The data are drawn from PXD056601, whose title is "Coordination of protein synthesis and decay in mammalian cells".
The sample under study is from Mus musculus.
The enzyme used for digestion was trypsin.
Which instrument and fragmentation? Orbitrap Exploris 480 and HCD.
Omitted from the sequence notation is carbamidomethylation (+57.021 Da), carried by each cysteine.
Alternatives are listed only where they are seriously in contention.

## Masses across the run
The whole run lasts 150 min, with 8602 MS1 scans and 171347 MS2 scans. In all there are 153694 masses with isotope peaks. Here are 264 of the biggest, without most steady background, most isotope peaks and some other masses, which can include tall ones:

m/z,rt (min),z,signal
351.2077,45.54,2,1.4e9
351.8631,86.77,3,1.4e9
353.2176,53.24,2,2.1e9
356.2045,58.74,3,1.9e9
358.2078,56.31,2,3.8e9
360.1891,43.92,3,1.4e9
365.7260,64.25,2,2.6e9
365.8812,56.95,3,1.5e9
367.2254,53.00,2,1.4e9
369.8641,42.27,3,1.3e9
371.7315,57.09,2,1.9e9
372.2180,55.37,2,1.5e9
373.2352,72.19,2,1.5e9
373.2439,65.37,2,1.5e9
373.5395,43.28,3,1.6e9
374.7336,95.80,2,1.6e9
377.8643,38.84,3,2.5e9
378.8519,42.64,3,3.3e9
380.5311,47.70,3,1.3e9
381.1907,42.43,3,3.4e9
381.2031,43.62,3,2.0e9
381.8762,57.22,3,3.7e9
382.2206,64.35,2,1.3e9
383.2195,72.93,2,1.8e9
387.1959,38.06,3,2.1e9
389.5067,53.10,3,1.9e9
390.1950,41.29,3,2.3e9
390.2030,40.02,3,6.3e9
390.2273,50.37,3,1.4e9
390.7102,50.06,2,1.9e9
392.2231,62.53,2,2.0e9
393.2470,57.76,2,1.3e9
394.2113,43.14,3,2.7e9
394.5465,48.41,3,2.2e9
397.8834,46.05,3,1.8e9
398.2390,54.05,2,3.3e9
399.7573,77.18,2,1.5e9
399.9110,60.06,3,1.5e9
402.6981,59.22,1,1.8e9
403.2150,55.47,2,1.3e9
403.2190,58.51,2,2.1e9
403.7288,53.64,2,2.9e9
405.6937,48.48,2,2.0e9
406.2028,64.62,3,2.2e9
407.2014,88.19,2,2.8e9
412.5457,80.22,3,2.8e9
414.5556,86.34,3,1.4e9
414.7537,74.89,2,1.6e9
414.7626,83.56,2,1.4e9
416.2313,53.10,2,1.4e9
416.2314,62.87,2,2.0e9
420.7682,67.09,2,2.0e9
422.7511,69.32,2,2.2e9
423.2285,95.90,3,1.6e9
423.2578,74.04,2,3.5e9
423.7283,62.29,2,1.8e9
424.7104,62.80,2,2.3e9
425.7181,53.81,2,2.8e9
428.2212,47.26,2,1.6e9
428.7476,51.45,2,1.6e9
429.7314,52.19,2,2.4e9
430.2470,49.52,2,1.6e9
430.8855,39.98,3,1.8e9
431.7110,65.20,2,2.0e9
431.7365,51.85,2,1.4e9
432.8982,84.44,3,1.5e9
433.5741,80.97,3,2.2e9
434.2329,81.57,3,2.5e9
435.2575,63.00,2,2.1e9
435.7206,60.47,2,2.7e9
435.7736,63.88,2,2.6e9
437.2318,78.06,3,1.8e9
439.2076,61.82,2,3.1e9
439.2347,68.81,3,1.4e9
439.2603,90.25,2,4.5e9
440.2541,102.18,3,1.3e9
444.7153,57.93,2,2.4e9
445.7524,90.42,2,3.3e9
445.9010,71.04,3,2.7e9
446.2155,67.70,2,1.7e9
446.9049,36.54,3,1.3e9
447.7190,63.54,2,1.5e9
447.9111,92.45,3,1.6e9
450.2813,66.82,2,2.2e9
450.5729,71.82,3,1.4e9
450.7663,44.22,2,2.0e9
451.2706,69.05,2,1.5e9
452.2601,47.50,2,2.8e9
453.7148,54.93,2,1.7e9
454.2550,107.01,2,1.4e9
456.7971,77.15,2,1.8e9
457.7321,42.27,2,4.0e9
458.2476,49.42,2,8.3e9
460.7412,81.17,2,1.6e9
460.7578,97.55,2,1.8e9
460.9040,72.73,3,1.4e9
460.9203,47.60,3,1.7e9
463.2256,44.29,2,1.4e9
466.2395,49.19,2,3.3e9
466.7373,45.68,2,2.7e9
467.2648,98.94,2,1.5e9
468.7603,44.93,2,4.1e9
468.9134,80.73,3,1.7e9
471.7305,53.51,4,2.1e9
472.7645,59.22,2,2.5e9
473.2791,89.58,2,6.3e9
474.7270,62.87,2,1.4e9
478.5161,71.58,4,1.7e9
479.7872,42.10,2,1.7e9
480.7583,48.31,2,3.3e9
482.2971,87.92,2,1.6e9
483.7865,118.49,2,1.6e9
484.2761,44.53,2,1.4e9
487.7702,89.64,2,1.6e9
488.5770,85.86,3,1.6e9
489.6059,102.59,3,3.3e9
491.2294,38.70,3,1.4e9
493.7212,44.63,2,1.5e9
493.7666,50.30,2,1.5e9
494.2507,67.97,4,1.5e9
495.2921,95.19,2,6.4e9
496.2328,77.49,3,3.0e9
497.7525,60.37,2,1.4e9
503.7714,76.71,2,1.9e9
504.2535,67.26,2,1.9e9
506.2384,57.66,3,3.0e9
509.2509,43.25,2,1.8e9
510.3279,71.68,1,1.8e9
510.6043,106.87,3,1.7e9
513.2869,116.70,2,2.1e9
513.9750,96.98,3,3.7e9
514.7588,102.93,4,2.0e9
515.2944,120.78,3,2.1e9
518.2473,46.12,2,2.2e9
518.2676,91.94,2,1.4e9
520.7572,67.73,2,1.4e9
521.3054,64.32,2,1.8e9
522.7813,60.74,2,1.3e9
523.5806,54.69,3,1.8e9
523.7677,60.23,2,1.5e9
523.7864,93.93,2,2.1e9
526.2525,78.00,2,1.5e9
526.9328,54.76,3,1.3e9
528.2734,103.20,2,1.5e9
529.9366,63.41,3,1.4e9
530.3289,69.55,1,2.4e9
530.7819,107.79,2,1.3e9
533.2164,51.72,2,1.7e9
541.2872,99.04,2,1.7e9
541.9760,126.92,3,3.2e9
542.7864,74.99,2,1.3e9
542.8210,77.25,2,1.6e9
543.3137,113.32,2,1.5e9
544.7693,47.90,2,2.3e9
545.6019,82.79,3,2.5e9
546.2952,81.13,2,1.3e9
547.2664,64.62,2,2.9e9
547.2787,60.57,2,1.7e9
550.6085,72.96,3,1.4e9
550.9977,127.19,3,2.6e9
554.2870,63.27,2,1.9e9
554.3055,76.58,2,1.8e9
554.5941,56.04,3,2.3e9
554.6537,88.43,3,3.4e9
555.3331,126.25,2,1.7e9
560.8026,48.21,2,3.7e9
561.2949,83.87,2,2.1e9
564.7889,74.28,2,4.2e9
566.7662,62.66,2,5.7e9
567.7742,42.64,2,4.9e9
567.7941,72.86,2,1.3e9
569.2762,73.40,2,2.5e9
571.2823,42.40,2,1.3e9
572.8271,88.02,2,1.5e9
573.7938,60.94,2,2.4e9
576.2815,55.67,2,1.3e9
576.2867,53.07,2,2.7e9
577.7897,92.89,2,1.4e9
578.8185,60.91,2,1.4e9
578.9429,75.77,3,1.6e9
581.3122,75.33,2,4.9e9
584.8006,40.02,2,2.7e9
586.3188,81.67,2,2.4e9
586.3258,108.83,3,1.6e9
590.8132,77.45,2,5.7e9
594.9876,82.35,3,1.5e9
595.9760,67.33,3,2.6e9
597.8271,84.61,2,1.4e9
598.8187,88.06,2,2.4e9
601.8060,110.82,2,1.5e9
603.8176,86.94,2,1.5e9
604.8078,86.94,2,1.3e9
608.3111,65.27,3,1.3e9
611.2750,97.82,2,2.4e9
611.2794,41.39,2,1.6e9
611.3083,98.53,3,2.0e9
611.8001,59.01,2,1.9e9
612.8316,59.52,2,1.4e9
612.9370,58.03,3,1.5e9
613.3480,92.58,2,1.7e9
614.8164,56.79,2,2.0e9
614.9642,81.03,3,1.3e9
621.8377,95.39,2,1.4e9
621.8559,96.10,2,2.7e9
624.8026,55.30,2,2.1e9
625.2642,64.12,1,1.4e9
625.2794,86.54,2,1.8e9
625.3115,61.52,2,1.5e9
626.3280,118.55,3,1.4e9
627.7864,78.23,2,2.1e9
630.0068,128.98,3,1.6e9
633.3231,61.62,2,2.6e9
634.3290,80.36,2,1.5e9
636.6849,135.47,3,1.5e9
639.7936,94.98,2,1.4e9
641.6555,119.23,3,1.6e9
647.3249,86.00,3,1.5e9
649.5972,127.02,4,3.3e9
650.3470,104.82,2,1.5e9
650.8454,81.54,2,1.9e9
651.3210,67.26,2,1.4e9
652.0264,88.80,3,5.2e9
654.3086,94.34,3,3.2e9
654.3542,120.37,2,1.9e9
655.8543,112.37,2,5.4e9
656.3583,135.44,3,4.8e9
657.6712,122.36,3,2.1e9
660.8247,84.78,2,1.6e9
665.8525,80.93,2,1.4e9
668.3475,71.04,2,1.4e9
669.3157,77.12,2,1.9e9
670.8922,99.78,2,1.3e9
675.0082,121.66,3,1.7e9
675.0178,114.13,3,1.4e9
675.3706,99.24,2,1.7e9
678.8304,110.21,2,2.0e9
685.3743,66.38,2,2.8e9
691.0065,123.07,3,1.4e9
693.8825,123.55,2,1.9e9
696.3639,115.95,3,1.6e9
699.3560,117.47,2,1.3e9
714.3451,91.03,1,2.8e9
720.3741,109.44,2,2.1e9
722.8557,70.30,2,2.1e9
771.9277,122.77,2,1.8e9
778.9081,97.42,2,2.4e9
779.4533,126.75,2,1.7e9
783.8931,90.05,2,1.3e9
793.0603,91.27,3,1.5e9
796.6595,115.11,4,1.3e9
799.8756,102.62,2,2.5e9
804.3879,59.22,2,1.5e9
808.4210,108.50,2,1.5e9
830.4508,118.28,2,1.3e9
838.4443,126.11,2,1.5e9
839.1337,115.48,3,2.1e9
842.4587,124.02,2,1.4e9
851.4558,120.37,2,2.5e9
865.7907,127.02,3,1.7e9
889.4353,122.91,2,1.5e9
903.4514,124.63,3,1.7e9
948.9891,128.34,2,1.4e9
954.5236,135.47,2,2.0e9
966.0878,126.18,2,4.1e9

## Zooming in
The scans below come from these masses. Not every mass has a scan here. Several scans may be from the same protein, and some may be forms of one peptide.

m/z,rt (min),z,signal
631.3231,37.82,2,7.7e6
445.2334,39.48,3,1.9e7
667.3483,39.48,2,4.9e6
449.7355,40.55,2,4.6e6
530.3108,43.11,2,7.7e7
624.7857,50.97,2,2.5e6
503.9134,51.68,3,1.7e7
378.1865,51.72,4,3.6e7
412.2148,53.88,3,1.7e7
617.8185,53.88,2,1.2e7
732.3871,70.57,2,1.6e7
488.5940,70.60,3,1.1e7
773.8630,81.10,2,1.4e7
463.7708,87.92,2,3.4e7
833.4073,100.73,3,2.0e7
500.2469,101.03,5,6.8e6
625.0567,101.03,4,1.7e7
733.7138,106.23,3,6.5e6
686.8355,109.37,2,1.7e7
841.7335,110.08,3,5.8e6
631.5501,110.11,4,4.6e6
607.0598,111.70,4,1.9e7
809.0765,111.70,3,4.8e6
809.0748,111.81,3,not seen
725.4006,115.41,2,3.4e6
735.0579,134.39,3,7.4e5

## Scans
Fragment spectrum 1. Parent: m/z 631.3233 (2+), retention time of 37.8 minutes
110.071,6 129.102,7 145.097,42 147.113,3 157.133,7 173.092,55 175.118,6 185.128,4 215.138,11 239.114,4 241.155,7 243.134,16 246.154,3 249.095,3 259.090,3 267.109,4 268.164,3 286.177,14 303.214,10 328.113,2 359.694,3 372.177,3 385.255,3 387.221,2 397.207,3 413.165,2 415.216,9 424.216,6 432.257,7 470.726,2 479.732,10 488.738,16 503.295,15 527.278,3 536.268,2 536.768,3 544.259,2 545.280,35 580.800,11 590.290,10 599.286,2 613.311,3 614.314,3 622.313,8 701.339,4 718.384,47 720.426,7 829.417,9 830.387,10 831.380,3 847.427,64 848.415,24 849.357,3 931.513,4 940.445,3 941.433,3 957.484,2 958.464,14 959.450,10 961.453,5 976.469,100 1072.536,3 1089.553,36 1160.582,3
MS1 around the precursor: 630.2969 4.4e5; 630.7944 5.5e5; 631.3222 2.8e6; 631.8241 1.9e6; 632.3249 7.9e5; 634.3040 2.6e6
Best hit: TAIEESQAERK (high)
From: Prolyl 3-hydroxylase 1 (P3h1, Q3V1T4)
Ions assigned:
y1-H2O: 129.102
a2: 145.097
y1: 147.113
internal AI-CO: 157.133
b2: 173.092
internal AI: 185.128
internal IE-CO: 215.138
internal IE: 243.134
internal EE: 259.090
b3-H2O: 268.164
b3: 286.177
y2: 303.214
y6 2+: 359.694
internal IEE: 372.177
a4: 387.221
b4-H2O: 397.207
b4: 415.216
y7 2+: 424.216
y3: 432.257
y8-H2O 2+: 479.732
y8 2+: 488.738
y4: 503.295
y9-H2O 2+: 536.268
y9-NH3 2+: 536.768
b5: 544.259
y9 2+: 545.280
y10 2+: 580.800
prec-H2O 2+: 622.313
y6: 718.384
y7-H2O: 829.417
b8: 830.387
y7: 847.427
y8-H2O: 958.464
y8: 976.469
y9-NH3: 1072.536
y9: 1089.553
y10: 1160.582

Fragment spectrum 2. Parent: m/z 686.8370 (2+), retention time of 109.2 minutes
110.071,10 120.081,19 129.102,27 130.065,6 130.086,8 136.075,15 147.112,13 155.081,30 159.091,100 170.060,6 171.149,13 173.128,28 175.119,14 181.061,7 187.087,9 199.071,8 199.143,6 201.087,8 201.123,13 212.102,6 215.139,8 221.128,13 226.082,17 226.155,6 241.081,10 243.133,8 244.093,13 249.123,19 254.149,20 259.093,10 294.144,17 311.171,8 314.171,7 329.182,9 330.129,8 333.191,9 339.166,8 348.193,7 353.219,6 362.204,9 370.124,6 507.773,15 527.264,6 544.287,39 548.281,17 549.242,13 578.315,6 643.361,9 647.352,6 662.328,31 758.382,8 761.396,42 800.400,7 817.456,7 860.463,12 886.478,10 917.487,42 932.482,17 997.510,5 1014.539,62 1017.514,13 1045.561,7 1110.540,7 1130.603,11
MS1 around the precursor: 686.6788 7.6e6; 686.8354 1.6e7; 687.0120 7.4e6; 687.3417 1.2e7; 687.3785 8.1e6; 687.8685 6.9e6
Best hit: GDWPGVVLNMER (high)
From: Prolyl 3-hydroxylase 1 (P3h1, Q3V1T4)
Ions assigned:
W immonium: 159.091
y1: 175.119
internal PGV: 254.149
internal PGVV: 353.219
y9 2+: 507.773
y4: 549.242
y5: 662.328
y6: 761.396
y7: 860.463
y8: 917.487
y9-NH3: 997.510
y9: 1014.539
Apparently also in the isolation window: SIQLDGLVWGASK, 2+, precursor 687.37. Ions: y1 147.112, b2 201.123, b3 329.182, y4 362.204, y5 548.281, y6 647.352, y8 817.456, y9 932.482, y10 1045.561

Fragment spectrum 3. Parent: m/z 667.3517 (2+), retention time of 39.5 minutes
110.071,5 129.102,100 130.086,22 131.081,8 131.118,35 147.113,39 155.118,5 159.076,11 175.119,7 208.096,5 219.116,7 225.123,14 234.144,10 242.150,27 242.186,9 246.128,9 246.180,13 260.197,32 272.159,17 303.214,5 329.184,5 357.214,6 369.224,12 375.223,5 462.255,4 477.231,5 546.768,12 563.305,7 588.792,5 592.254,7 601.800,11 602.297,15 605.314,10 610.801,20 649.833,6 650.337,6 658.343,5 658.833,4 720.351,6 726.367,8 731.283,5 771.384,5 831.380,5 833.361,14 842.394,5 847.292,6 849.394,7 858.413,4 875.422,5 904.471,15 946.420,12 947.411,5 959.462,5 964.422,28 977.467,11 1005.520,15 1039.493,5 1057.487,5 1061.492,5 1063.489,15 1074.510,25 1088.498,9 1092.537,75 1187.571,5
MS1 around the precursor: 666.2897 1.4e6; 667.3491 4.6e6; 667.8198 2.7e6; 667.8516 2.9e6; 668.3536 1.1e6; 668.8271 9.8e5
Best hit: LQSTGNKTEDLK (high)
From: Zinc finger RNA-binding protein (Zfr, O88532)
Ions assigned:
y1-H2O: 129.102
y1-NH3: 130.086
y1: 147.113
b2-NH3: 225.123
b2: 242.150
y2-H2O: 242.186
y2: 260.197
b3: 329.184
y3-H2O: 357.214
y3: 375.223
y11-H2O 2+: 601.800
y11-NH3 2+: 602.297
y5: 605.314
prec-H2O 2+: 658.343
prec-NH3 2+: 658.833
y8: 904.471
y9: 1005.520
b10-NH3: 1057.487
b10: 1074.510
Apparently also in the isolation window: SALVDEKDQDSK, 2+, precursor 667.83. Ions: b2 159.076, y2 234.144, b3 272.159, y4 477.231, y5 592.254, y6 720.351, y7 849.394, y8 964.422, y9 1063.489

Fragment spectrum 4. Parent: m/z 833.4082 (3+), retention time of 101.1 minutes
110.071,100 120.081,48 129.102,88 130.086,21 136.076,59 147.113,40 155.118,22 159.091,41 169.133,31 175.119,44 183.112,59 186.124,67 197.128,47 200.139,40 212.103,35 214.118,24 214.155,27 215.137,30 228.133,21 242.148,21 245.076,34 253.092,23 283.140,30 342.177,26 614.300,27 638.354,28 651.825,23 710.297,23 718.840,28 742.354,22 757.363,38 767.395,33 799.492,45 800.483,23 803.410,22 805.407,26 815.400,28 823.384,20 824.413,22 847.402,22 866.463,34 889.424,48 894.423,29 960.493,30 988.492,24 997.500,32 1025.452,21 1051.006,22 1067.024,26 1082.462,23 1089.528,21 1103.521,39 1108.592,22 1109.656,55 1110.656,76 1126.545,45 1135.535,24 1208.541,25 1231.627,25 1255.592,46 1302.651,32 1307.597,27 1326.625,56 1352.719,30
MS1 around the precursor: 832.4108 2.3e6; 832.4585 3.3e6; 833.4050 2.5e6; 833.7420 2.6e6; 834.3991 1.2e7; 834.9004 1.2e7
Best hit: NIHDTSDLDAIAKDVFQHSQSR with an M+1 precursor (high)
From: Constitutive coactivator of PPAR-gamma-like protein 1 (FAM120A, Q6A0A9)
Ions assigned:
H immonium: 110.071
F immonium: 120.081
y1: 175.119
a2: 200.139
b2: 228.133
y5: 614.300
y11 2+: 651.825
y6: 742.354
y20 3+: 757.363
y7: 889.424
y8: 988.492
y19 2+: 1067.024
b10: 1082.462
y9: 1103.521
y20-H2O 2+: 1126.545
y20 2+: 1135.535
y10: 1231.627
y11: 1302.651

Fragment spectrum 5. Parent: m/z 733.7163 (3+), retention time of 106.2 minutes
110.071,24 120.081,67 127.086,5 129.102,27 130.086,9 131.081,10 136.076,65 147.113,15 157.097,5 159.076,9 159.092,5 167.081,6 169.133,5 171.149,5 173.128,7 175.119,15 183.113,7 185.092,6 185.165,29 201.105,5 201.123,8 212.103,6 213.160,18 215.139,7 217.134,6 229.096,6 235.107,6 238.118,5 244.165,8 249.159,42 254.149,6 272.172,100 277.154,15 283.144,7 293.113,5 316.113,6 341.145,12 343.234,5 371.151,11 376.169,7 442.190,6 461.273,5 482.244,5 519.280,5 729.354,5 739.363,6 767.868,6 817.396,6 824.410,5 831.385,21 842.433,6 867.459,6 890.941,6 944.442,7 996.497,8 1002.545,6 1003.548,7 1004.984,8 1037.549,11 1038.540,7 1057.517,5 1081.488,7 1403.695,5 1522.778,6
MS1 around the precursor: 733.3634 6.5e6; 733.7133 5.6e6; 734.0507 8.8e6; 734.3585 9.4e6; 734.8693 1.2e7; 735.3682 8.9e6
Best hit: LYEPDQLQELKIDNLDPR (fairly high)
From: Constitutive coactivator of PPAR-gamma-like protein 1 (FAM120A, Q6A0A9)
Ions assigned:
Y immonium: 136.076
y1: 175.119
a2: 249.159
y2: 272.172
b2: 277.154
internal PDQ: 341.145
y6: 729.354
y7: 842.433
Apparently also in the isolation window: VIISAPSADAPMFVMGVNHEKYDNSLK, 4+, precursor 734.12. Ions: y1 147.113, b2 213.160, y4 461.273, y6 739.363, y7 867.459, y8 996.497, y12 1403.695

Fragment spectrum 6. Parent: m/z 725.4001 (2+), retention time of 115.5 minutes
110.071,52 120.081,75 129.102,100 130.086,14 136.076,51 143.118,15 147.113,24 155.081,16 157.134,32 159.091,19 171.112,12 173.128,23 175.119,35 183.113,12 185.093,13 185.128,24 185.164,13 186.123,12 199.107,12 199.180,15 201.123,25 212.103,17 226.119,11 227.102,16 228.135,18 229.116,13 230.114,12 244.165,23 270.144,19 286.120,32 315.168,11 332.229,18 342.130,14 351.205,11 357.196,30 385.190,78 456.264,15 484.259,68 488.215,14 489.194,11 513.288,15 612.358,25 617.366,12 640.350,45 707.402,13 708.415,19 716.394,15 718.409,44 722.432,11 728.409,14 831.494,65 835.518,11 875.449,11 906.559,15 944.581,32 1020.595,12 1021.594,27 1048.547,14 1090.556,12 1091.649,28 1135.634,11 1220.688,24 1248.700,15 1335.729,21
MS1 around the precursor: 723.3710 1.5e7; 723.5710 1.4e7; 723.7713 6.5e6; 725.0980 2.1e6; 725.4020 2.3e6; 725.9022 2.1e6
Best hit: QTEFIITSEILR (high)
From: Tuberin (Tsc2, Q61037)
Ions assigned:
F immonium: 120.081
y1: 175.119
b2-H2O: 212.103
b2: 230.114
b3-NH3: 342.130
b4-H2O: 488.215
b4-NH3: 489.194
y5: 617.366
prec-H2O 2+: 716.394
y6: 718.409
y7: 831.494
y8: 944.581
y9: 1091.649
y10: 1220.688

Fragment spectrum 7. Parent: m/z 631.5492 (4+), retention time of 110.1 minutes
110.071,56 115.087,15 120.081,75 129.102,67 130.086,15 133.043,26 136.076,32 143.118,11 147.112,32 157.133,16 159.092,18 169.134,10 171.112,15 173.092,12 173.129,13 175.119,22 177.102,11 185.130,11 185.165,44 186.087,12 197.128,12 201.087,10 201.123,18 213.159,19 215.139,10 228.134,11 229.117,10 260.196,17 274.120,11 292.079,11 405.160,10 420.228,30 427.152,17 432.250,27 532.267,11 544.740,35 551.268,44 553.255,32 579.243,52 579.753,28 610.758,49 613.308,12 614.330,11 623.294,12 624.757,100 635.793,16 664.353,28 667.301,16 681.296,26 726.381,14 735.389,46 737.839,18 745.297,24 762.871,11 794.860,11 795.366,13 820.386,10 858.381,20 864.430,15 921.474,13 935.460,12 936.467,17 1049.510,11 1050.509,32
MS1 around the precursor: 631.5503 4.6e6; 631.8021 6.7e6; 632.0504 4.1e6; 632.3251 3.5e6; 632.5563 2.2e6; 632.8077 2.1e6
Best hit: DSSHPVHVDNCILNAEALMCIK (high)
From: Prolyl 3-hydroxylase 1 (P3h1, Q3V1T4)
Ions assigned:
H immonium: 110.071
y1-H2O: 129.102
y1-NH3: 130.086
C(cam) immonium: 133.043
y1: 147.112
y2: 260.196
internal LMC: 405.160
y3: 420.228
b4: 427.152
b10 2+: 544.740
y4: 551.268
b11 2+: 624.757
y5: 664.353
b12 2+: 681.296
y6: 735.389
b13 2+: 737.839
b14 2+: 794.860
b14 2+ 13C: 795.366
y7: 864.430
y8: 935.460
y9: 1049.510

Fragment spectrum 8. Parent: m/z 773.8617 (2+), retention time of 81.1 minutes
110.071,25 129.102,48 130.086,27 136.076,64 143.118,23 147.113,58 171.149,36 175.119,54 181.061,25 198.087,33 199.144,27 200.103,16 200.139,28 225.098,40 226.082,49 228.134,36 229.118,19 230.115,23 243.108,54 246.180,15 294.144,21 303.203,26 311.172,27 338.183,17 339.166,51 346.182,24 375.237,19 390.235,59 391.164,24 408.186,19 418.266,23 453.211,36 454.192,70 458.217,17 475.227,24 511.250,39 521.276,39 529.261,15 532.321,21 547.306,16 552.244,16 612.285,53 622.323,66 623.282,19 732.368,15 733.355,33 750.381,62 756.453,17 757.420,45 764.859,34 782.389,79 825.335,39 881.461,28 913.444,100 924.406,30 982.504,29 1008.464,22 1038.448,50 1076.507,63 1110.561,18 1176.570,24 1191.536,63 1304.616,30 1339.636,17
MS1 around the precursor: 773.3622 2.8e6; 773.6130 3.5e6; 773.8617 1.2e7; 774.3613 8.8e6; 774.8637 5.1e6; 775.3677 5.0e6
Best hit: QNLDYYQTMSGVK (high)
From: Prolyl 3-hydroxylase 1 (P3h1, Q3V1T4)
Ions assigned:
y1-H2O: 129.102
y1-NH3: 130.086
Y immonium: 136.076
y1: 147.113
internal NL-CO: 200.139
b2-H2O: 225.098
b2-NH3: 226.082
internal NL: 228.134
internal LD: 229.118
internal QT: 230.115
b2: 243.108
y2: 246.180
y3: 303.203
b3-H2O: 338.183
b3-NH3: 339.166
y4: 390.235
b4-H2O: 453.211
b4-NH3: 454.192
y5: 521.276
y6: 622.323
y7-H2O: 732.368
y7-NH3: 733.355
y7: 750.381
prec-H2O 2+: 764.859
y8: 913.444
y9: 1076.507
y10: 1191.536
y11: 1304.616

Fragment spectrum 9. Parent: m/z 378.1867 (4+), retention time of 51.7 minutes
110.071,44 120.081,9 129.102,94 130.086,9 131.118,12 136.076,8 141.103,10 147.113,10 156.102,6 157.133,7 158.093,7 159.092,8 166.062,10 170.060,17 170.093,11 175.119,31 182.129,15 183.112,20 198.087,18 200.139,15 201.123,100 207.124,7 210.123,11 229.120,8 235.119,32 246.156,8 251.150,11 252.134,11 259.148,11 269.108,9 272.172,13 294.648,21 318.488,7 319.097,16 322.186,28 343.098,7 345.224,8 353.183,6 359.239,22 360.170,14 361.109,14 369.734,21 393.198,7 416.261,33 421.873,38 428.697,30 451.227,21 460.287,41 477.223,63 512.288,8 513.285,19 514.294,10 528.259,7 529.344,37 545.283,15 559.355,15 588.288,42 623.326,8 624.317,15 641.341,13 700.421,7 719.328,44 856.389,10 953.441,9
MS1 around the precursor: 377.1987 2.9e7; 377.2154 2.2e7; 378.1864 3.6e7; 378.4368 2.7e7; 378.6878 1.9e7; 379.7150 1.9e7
Best hit: DLEAKPHMHEFR (high)
From: Prolyl 3-hydroxylase 1 (P3h1, Q3V1T4)
Ions assigned:
H immonium: 110.071
F immonium: 120.081
y1-NH3: 158.093
y1: 175.119
a2: 201.123
b2: 229.120
y4 2+: 294.648
y7 3+: 318.488
y2: 322.186
y5 2+: 360.170
y6 2+: 428.697
y3: 451.227
y7 2+: 477.223
y4: 588.288
y5: 719.328
y6: 856.389
y7: 953.441

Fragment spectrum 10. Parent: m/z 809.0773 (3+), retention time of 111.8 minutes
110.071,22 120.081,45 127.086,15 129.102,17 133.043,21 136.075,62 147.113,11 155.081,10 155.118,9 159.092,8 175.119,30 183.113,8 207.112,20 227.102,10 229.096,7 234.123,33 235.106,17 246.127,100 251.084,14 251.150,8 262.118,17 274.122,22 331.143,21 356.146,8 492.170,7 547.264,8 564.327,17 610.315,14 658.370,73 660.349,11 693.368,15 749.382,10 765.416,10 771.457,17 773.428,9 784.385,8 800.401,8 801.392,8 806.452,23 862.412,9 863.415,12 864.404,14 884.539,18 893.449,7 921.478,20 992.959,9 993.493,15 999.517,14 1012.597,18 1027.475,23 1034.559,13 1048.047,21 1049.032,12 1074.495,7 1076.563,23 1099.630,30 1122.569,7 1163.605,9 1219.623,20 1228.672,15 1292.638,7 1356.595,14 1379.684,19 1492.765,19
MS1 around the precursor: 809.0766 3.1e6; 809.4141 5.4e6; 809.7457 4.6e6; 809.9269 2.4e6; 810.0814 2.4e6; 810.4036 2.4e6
Best hit: CLGPPSAHLLSEELDLEFNKR (high)
From: Prolyl 3-hydroxylase 1 (P3h1, Q3V1T4)
Ions assigned:
H immonium: 110.071
F immonium: 120.081
internal GP-CO: 127.086
a1: 133.043
internal GP: 155.081
y1: 175.119
internal FN-CO: 234.123
a2: 246.127
internal HL: 251.150
internal FN: 262.118
b2: 274.122
b3: 331.143
y4: 564.327
y5: 693.368
b15-H2O 2+: 801.392
y6: 806.452
y7: 921.478
y17 2+: 999.517
y8: 1034.559
y18 2+: 1048.047
y19 2+: 1076.563
y9: 1163.605
y10: 1292.638
y11: 1379.684
y12: 1492.765

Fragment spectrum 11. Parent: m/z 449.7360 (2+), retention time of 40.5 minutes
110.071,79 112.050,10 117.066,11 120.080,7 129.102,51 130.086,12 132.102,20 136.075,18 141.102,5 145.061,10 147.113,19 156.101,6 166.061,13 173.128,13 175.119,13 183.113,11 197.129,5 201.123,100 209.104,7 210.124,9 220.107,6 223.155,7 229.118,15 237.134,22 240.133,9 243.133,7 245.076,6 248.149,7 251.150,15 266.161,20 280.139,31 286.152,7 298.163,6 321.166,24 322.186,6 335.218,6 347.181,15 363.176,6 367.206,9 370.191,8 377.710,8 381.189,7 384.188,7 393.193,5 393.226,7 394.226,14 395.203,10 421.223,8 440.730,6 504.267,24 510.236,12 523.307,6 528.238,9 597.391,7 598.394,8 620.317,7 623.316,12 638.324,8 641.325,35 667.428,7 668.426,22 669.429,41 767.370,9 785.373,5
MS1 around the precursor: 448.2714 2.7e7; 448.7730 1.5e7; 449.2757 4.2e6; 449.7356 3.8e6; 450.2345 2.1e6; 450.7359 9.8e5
Best hit: GSLHKDEL (high)
From: Prolyl 3-hydroxylase 1 (P3h1, Q3V1T4)
Ions assigned:
H immonium: 110.071
a2: 117.066
y1: 132.102
b2: 145.061
b3-H2O: 240.133
y2-H2O: 243.133
y5 2+: 321.166
a4: 367.206
y6 2+: 377.710
internal HKD: 381.189
b7 2+: 384.188
b4: 395.203
y7 2+: 421.223
prec-H2O 2+: 440.730
y4: 504.267
b6-H2O: 620.317
y5-H2O: 623.316
b6: 638.324
y5: 641.325
b7: 767.370

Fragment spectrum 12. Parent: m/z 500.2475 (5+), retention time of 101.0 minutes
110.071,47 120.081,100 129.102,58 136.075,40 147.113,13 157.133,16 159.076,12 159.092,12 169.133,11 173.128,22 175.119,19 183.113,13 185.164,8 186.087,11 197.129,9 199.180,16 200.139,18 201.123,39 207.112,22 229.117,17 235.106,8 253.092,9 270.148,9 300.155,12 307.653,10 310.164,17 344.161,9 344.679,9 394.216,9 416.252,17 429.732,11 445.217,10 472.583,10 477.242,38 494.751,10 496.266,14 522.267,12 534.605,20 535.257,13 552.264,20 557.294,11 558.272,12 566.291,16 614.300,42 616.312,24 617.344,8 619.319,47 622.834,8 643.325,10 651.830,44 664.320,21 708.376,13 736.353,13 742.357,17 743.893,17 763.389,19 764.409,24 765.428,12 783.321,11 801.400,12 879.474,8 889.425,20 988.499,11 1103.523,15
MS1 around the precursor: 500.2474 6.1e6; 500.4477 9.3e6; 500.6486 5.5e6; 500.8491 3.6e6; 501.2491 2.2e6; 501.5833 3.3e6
Best hit: NIHDTSDLDAIAKDVFQHSQSR (high)
From: Constitutive coactivator of PPAR-gamma-like protein 1 (FAM120A, Q6A0A9)
Ions assigned:
H immonium: 110.071
F immonium: 120.081
y1: 175.119
a2: 200.139
internal DL-CO: 201.123
internal DL: 229.117
internal HD: 253.092
internal LDA: 300.155
y5 2+: 307.653
y7 2+: 445.217
y12 3+: 472.583
y4: 477.242
y8 2+: 494.751
y13 3+: 496.266
y14 3+: 534.605
y9 2+: 552.264
y5: 614.300
y10 2+: 616.312
y11 2+: 651.830
y12 2+: 708.376
y6: 742.357
y13 2+: 743.893
b7: 783.321
y14 2+: 801.400
y7: 889.425
y8: 988.499
y9: 1103.523

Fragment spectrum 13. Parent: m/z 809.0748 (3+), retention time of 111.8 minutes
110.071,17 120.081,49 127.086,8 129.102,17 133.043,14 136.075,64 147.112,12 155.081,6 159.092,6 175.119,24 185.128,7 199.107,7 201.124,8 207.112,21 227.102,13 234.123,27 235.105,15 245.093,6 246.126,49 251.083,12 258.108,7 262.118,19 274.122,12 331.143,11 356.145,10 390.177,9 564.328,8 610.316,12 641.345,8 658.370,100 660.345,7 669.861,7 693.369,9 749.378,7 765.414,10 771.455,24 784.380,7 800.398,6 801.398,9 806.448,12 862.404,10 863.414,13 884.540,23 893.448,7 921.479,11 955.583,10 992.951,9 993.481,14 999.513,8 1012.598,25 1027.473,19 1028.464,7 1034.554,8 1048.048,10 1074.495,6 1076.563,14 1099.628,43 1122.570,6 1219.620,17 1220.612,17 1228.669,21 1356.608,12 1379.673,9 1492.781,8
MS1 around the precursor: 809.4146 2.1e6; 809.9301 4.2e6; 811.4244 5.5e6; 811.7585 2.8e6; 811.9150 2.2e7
Same precursor as scan 10 and at about the same time. Shared peaks include that scan's y6, y7, y8, y11, y12, y17 2+, y18 2+ and y19 2+.
Best hit: CLGPPSAHLLSEELDLEFNKR (high)
From: Prolyl 3-hydroxylase 1 (P3h1, Q3V1T4)
Ions assigned:
H immonium: 110.071
F immonium: 120.081
a1: 133.043
y1: 175.119
a2: 246.126
b2: 274.122
b3: 331.143
y4: 564.328
y5: 693.369
b15-H2O 2+: 801.398
y6: 806.448
y7: 921.479
y17 2+: 999.513
y8: 1034.554
y18 2+: 1048.048
y19 2+: 1076.563
y11: 1379.673
y12: 1492.781

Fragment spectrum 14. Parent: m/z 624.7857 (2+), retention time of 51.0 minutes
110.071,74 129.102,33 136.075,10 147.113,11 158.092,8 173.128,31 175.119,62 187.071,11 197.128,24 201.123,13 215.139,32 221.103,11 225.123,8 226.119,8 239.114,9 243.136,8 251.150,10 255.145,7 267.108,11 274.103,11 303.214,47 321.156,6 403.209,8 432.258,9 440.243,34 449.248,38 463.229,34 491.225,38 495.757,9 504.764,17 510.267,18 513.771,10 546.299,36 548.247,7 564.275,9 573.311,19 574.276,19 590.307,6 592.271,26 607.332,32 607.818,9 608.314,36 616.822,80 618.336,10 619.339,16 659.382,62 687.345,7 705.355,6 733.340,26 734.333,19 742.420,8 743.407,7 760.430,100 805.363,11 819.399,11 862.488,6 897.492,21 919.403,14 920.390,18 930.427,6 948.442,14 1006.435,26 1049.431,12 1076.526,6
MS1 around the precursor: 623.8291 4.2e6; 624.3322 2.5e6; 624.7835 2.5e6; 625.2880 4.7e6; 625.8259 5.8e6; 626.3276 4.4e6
Best hit: ELSGECGLNNR (high)
From: Tuberin (Tsc2, Q61037)
Ions assigned:
y1-NH3: 158.092
y1: 175.119
a2: 215.139
b2-H2O: 225.123
b2: 243.136
y3: 403.209
y5: 573.311
y6: 733.340
y8: 919.403
y9: 1006.435

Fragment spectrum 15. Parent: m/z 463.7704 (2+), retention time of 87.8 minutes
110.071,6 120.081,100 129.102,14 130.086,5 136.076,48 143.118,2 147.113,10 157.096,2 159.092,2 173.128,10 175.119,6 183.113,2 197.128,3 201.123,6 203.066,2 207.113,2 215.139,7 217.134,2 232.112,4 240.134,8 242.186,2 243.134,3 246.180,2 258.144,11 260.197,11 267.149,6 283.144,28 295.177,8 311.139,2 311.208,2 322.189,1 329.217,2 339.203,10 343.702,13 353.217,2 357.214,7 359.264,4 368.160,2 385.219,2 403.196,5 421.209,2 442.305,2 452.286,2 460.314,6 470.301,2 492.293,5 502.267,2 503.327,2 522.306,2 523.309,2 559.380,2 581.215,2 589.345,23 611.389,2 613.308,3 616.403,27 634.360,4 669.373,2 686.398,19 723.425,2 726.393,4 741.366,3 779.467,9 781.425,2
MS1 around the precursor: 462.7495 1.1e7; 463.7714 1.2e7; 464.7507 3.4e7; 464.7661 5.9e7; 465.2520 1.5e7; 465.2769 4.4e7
Best hit: FYGVTVLK (high)
From: Prolyl 3-hydroxylase 1 (P3h1, Q3V1T4)
Ions assigned:
F immonium: 120.081
y1-H2O: 129.102
y1-NH3: 130.086
Y immonium: 136.076
y1: 147.113
internal GV: 157.096
internal VT-CO: 173.128
internal VT-H2O: 183.113
internal VT: 201.123
internal GVT-H2O: 240.134
y2-H2O: 242.186
internal GVT: 258.144
y2: 260.197
a2: 283.144
b2: 311.139
internal GVTV: 357.214
y3: 359.264
b3: 368.160
internal YGVT: 421.209
y4-H2O: 442.305
y4: 460.314
y5: 559.380
y6: 616.403
y7: 779.467

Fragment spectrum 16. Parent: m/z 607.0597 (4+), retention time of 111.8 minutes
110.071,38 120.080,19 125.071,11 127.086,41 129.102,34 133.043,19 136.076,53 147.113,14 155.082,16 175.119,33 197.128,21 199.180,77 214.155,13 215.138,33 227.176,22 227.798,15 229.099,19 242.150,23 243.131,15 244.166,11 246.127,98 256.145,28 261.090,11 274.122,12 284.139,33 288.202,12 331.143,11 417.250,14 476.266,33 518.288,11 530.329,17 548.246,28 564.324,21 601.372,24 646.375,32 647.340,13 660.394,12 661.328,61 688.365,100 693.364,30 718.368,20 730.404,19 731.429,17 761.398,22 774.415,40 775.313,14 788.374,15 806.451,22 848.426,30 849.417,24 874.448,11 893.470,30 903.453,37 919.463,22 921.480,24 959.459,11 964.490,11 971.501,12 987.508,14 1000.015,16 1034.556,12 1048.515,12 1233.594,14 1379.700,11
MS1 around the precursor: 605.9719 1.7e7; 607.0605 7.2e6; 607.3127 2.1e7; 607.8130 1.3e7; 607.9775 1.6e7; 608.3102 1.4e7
Same neutral mass as scan 10, in a different charge state and at about the same time. The peaks in common include scan 10's b3, y1, y4, y5, y6, y7, y8 and y11.
Best hit: CLGPPSAHLLSEELDLEFNKR (high)
From: Prolyl 3-hydroxylase 1 (P3h1, Q3V1T4)
Ions assigned:
H immonium: 110.071
F immonium: 120.080
a1: 133.043
y1: 175.119
a2: 246.127
b2: 274.122
b3: 331.143
y3: 417.250
y4: 564.324
y5: 693.364
y6: 806.451
y7-H2O: 903.453
y7: 921.480
y8: 1034.556
y11: 1379.700
Apparently also in the isolation window: RFDEILEASDGIMVAR, 3+, precursor 607.98. Ions: y4 476.266, b4 548.246, b5 661.328, y7 761.398, b6 774.415, y8 848.426, y9 919.463

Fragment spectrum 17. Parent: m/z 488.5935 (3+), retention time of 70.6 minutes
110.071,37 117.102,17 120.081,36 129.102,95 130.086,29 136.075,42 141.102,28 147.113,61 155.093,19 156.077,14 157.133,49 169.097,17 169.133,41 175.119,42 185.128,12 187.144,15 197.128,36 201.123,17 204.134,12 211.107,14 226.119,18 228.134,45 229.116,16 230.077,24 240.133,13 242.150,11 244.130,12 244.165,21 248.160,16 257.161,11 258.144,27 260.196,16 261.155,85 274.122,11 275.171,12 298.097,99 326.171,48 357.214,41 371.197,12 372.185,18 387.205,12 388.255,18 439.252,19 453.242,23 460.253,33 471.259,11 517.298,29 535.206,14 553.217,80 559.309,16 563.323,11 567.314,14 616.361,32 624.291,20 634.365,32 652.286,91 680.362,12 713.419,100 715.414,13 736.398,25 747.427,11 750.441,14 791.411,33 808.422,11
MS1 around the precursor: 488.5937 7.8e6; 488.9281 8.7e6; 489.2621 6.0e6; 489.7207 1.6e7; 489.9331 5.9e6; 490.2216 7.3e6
Best hit: HCPSAVVPVELQK (high)
From: Constitutive coactivator of PPAR-gamma-like protein 1 (FAM120A, Q6A0A9)
Ions assigned:
H immonium: 110.071
y1-H2O: 129.102
y1-NH3: 130.086
y1: 147.113
y2-H2O: 257.161
y2-NH3: 258.144
y2: 275.171
b2: 298.097
internal PVE: 326.171
y6 2+: 357.214
y3: 388.255
internal PVEL: 439.252
y4: 517.298
b5-H2O: 535.206
b5: 553.217
internal PVELQ: 567.314
y5: 616.361
a6: 624.291
b6: 652.286
y6: 713.419

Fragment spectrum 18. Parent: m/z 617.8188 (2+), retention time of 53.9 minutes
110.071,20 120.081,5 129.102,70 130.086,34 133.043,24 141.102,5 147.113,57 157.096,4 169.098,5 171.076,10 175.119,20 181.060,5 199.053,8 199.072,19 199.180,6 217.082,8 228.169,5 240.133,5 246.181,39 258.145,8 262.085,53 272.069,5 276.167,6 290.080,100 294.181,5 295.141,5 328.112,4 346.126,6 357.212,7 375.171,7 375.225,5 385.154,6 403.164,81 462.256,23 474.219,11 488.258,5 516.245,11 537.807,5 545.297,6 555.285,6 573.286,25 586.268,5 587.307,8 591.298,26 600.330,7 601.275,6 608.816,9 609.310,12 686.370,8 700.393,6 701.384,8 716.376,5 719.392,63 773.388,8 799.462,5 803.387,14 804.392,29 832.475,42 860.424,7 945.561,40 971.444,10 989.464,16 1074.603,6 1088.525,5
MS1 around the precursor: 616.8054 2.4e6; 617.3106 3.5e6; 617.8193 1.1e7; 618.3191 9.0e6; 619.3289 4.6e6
Best hit: CELIKESEVK (high)
From: Serine/threonine-protein phosphatase 4 catalytic subunit (Ppp4c, P97470)
Ions assigned:
y1-H2O: 129.102
y1-NH3: 130.086
a1: 133.043
y1: 147.113
internal ES-H2O: 199.072
internal ES: 217.082
y2-H2O: 228.169
internal KE-H2O: 240.133
y2: 246.181
internal KE: 258.145
a2: 262.085
b2-H2O: 272.069
b2: 290.080
internal ESE-H2O: 328.112
internal ESE: 346.126
y3-H2O: 357.212
a3: 375.171
y3: 375.225
b3-H2O: 385.154
b3: 403.164
y4: 462.256
internal KESE: 474.219
b4: 516.245
y9 2+: 537.807
y5-H2O: 573.286
y5: 591.298
prec-H2O 2+: 608.816
prec-NH3 2+: 609.310
y6-H2O: 701.384
y6: 719.392
b6: 773.388
y7: 832.475
b7: 860.424
y8: 945.561
b8-H2O: 971.444
b8: 989.464
y9: 1074.603
b9: 1088.525

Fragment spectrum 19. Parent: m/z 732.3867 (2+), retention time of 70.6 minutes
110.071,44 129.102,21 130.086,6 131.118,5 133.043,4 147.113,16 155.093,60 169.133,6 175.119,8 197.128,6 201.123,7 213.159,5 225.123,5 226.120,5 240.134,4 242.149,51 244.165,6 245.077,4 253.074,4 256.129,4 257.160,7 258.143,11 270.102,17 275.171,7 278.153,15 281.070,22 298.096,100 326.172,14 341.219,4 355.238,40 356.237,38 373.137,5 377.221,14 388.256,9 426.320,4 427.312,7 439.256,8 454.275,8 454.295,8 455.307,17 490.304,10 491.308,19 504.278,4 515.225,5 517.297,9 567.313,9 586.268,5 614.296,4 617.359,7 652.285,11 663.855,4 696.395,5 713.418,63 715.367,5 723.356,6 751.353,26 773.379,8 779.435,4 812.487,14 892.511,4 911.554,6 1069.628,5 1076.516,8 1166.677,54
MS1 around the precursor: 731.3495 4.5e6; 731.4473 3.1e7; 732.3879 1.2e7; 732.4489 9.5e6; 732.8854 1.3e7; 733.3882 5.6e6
The same neutral mass as scan 17, at another charge and at about the same time. Recurring here: that scan's b2, b6, y1, y2, y3, y4 and y6.
Best hit: HCPSAVVPVELQK (high)
From: Constitutive coactivator of PPAR-gamma-like protein 1 (FAM120A, Q6A0A9)
Ions assigned:
H immonium: 110.071
y1-H2O: 129.102
y1-NH3: 130.086
C(cam) immonium: 133.043
y1: 147.113
internal VP-CO: 169.133
internal VP: 197.128
internal LQ: 242.149
internal PSA: 256.129
y2-H2O: 257.160
y2-NH3: 258.143
a2: 270.102
y2: 275.171
b2: 298.096
internal PVE: 326.172
y3: 388.256
internal PVEL: 439.256
y4: 517.297
internal PVELQ: 567.313
b6: 652.285
y12 2+: 663.855
y6-NH3: 696.395
y6: 713.418
a7: 723.356
b7: 751.353
y7: 812.487
y8: 911.554
y10: 1069.628
b10: 1076.516
y11: 1166.677

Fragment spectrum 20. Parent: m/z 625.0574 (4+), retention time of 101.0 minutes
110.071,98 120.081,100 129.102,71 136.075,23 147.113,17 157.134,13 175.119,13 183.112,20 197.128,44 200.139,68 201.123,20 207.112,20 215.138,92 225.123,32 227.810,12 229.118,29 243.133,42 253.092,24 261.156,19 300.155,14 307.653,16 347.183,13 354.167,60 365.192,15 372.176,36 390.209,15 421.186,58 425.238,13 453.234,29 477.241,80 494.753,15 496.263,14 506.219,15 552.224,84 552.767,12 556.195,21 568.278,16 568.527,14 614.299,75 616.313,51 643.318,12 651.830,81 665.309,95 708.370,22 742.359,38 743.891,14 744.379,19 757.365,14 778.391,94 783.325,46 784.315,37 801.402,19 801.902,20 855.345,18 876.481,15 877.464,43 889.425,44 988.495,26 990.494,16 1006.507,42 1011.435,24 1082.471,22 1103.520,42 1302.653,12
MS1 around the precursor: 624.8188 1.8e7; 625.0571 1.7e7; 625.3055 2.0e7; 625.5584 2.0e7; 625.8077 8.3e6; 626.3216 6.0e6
The same neutral mass as scan 12, in a different charge state and at about the same time. Recurring here: scan 12's y8 2+, y9, y10 2+, y11 2+, y12 2+, y13 2+, y13 3+ and y14 2+.
Best hit: NIHDTSDLDAIAKDVFQHSQSR (high)
From: Constitutive coactivator of PPAR-gamma-like protein 1 (FAM120A, Q6A0A9)
Ions assigned:
H immonium: 110.071
F immonium: 120.081
y1: 175.119
a2: 200.139
internal DL-CO: 201.123
internal DL: 229.118
internal HD: 253.092
internal LDA: 300.155
y5 2+: 307.653
b3-H2O: 347.183
b3: 365.192
y3: 390.209
y4: 477.241
y8 2+: 494.753
y13 3+: 496.263
b9 2+: 506.219
y20 4+: 568.278
y20 4+ 13C: 568.527
y5: 614.299
y10 2+: 616.313
y11-NH3 2+: 643.318
y11 2+: 651.830
y12 2+: 708.370
y6: 742.359
y13 2+: 743.891
y20 3+: 757.365
b7: 783.325
y14 2+: 801.402
y14 2+ 13C: 801.902
y7: 889.425
y8: 988.495
b9: 1011.435
b10: 1082.471
y9: 1103.520
y11: 1302.653
Apparently also in the isolation window: ELEVLLMCNK, 2+, precursor 624.82. Ions: y1 147.113, b2 243.133, y2 261.156, b3 372.176, y3 421.186, y4 552.224, y5 665.309, y6 778.391, y7 877.464, y8 1006.507

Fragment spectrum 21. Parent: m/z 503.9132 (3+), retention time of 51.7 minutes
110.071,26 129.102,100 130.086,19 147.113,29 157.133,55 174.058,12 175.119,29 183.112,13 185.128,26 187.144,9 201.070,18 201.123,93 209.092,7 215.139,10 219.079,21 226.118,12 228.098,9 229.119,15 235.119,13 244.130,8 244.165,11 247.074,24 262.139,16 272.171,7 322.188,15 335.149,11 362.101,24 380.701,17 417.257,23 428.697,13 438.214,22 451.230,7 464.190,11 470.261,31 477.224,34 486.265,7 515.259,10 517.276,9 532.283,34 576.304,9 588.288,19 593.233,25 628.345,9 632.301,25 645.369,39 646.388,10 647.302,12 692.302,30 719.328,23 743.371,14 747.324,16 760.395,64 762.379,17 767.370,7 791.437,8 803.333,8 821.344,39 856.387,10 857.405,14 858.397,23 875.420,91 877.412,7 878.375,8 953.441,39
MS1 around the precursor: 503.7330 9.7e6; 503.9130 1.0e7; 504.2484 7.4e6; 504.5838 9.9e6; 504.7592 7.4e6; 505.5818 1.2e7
The same neutral mass as scan 9, in a different charge state and at about the same time. The peaks in common include scan 9's y2, y3, y4, y5, y6, y6 2+, y7 and y7 2+.
Best hit: DLEAKPHMHEFR (high)
From: Prolyl 3-hydroxylase 1 (P3h1, Q3V1T4)
Ions assigned:
H immonium: 110.071
y1: 175.119
a2: 201.123
y3 2+: 226.118
b2: 229.119
y2: 322.188
y6 2+: 428.697
y3: 451.230
y7 2+: 477.224
y4: 588.288
y10-H2O 2+: 632.301
y5: 719.328
y6: 856.387
y7: 953.441

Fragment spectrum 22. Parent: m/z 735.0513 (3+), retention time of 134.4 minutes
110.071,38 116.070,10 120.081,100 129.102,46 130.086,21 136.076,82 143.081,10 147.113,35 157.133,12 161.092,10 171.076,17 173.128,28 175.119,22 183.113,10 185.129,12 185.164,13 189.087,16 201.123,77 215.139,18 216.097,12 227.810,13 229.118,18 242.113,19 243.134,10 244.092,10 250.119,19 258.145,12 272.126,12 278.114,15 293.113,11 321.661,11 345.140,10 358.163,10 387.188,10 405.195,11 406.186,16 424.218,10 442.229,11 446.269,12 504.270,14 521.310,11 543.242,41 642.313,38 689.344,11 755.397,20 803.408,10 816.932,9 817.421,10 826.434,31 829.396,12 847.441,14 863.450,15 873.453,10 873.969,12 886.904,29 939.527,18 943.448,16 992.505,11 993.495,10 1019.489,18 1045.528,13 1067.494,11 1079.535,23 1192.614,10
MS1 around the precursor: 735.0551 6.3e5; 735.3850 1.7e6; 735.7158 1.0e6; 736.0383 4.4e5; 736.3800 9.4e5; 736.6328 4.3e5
Best hit: ISQEIGNLMKEIETLVEEK (fairly high)
From: Prolyl 3-hydroxylase 1 (P3h1, Q3V1T4)
Ions assigned:
y1-H2O: 129.102
y1-NH3: 130.086
y1: 147.113
a2: 173.128
b2-H2O: 183.113
b2: 201.123
y2-H2O: 258.145
internal SQE: 345.140
internal VEE: 358.163
y3-H2O: 387.188
y3: 405.195
y7 2+: 424.218
y4: 504.270
y14 2+: 816.932
y7: 847.441
y17-NH3 2+: 993.495
y18 2+: 1045.528
Apparently also in the isolation window: STAISLFYELSENDLNFIK, 3+, precursor 735.37. Ions: b2 189.087, y4 521.310, y8 992.505, y9 1079.535, y10 1192.614

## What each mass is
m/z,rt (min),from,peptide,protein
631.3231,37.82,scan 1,TAIEESQAERK,P3h1
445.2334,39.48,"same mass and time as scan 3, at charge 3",LQSTGNKTEDLK,Zfr
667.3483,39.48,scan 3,LQSTGNKTEDLK,Zfr
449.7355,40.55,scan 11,GSLHKDEL,P3h1
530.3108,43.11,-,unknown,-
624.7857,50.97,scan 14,ELSGECGLNNR,Tsc2
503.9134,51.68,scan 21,DLEAKPHMHEFR,P3h1
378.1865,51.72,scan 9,DLEAKPHMHEFR,P3h1
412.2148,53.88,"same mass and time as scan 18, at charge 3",CELIKESEVK,Ppp4c
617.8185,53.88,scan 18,CELIKESEVK,Ppp4c
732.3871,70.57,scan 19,HCPSAVVPVELQK,FAM120A
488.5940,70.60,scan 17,HCPSAVVPVELQK,FAM120A
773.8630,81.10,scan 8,QNLDYYQTMSGVK,P3h1
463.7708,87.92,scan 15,FYGVTVLK,P3h1
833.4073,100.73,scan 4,NIHDTSDLDAIAKDVFQHSQSR with an M+1 precursor,FAM120A
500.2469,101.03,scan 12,NIHDTSDLDAIAKDVFQHSQSR,FAM120A
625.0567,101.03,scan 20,NIHDTSDLDAIAKDVFQHSQSR,FAM120A
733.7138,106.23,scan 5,LYEPDQLQELKIDNLDPR,FAM120A
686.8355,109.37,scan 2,GDWPGVVLNMER,P3h1
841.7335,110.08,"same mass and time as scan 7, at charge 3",DSSHPVHVDNCILNAEALMCIK,P3h1
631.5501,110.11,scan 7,DSSHPVHVDNCILNAEALMCIK,P3h1
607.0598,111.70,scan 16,CLGPPSAHLLSEELDLEFNKR,P3h1
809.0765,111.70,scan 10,CLGPPSAHLLSEELDLEFNKR,P3h1
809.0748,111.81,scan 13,CLGPPSAHLLSEELDLEFNKR,P3h1
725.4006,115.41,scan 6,QTEFIITSEILR,Tsc2
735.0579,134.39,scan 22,ISQEIGNLMKEIETLVEEK,P3h1

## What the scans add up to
- Scans 1, 2, 7, 8, 9, 10, 11, 13, 15, 16, 21 and 22: 9 peptides of Prolyl 3-hydroxylase 1 (P3h1, Q3V1T4). These scans cover residues 50-61, 126-146, 184-196, 202-213, 420-438, 516-523, 573-605 and 732-739 of its 739 residues.
- Scans 4, 5, 12, 17, 19 and 20: 3 peptides of Constitutive coactivator of PPAR-gamma-like protein 1 (FAM120A, Q6A0A9). These scans cover residues 13-25, 292-313 and 746-763 of its 1112 residues.
- Scans 6 and 14: 2 peptides of Tuberin (Tsc2, Q61037). These scans cover residues 35-57 of its 1814 residues.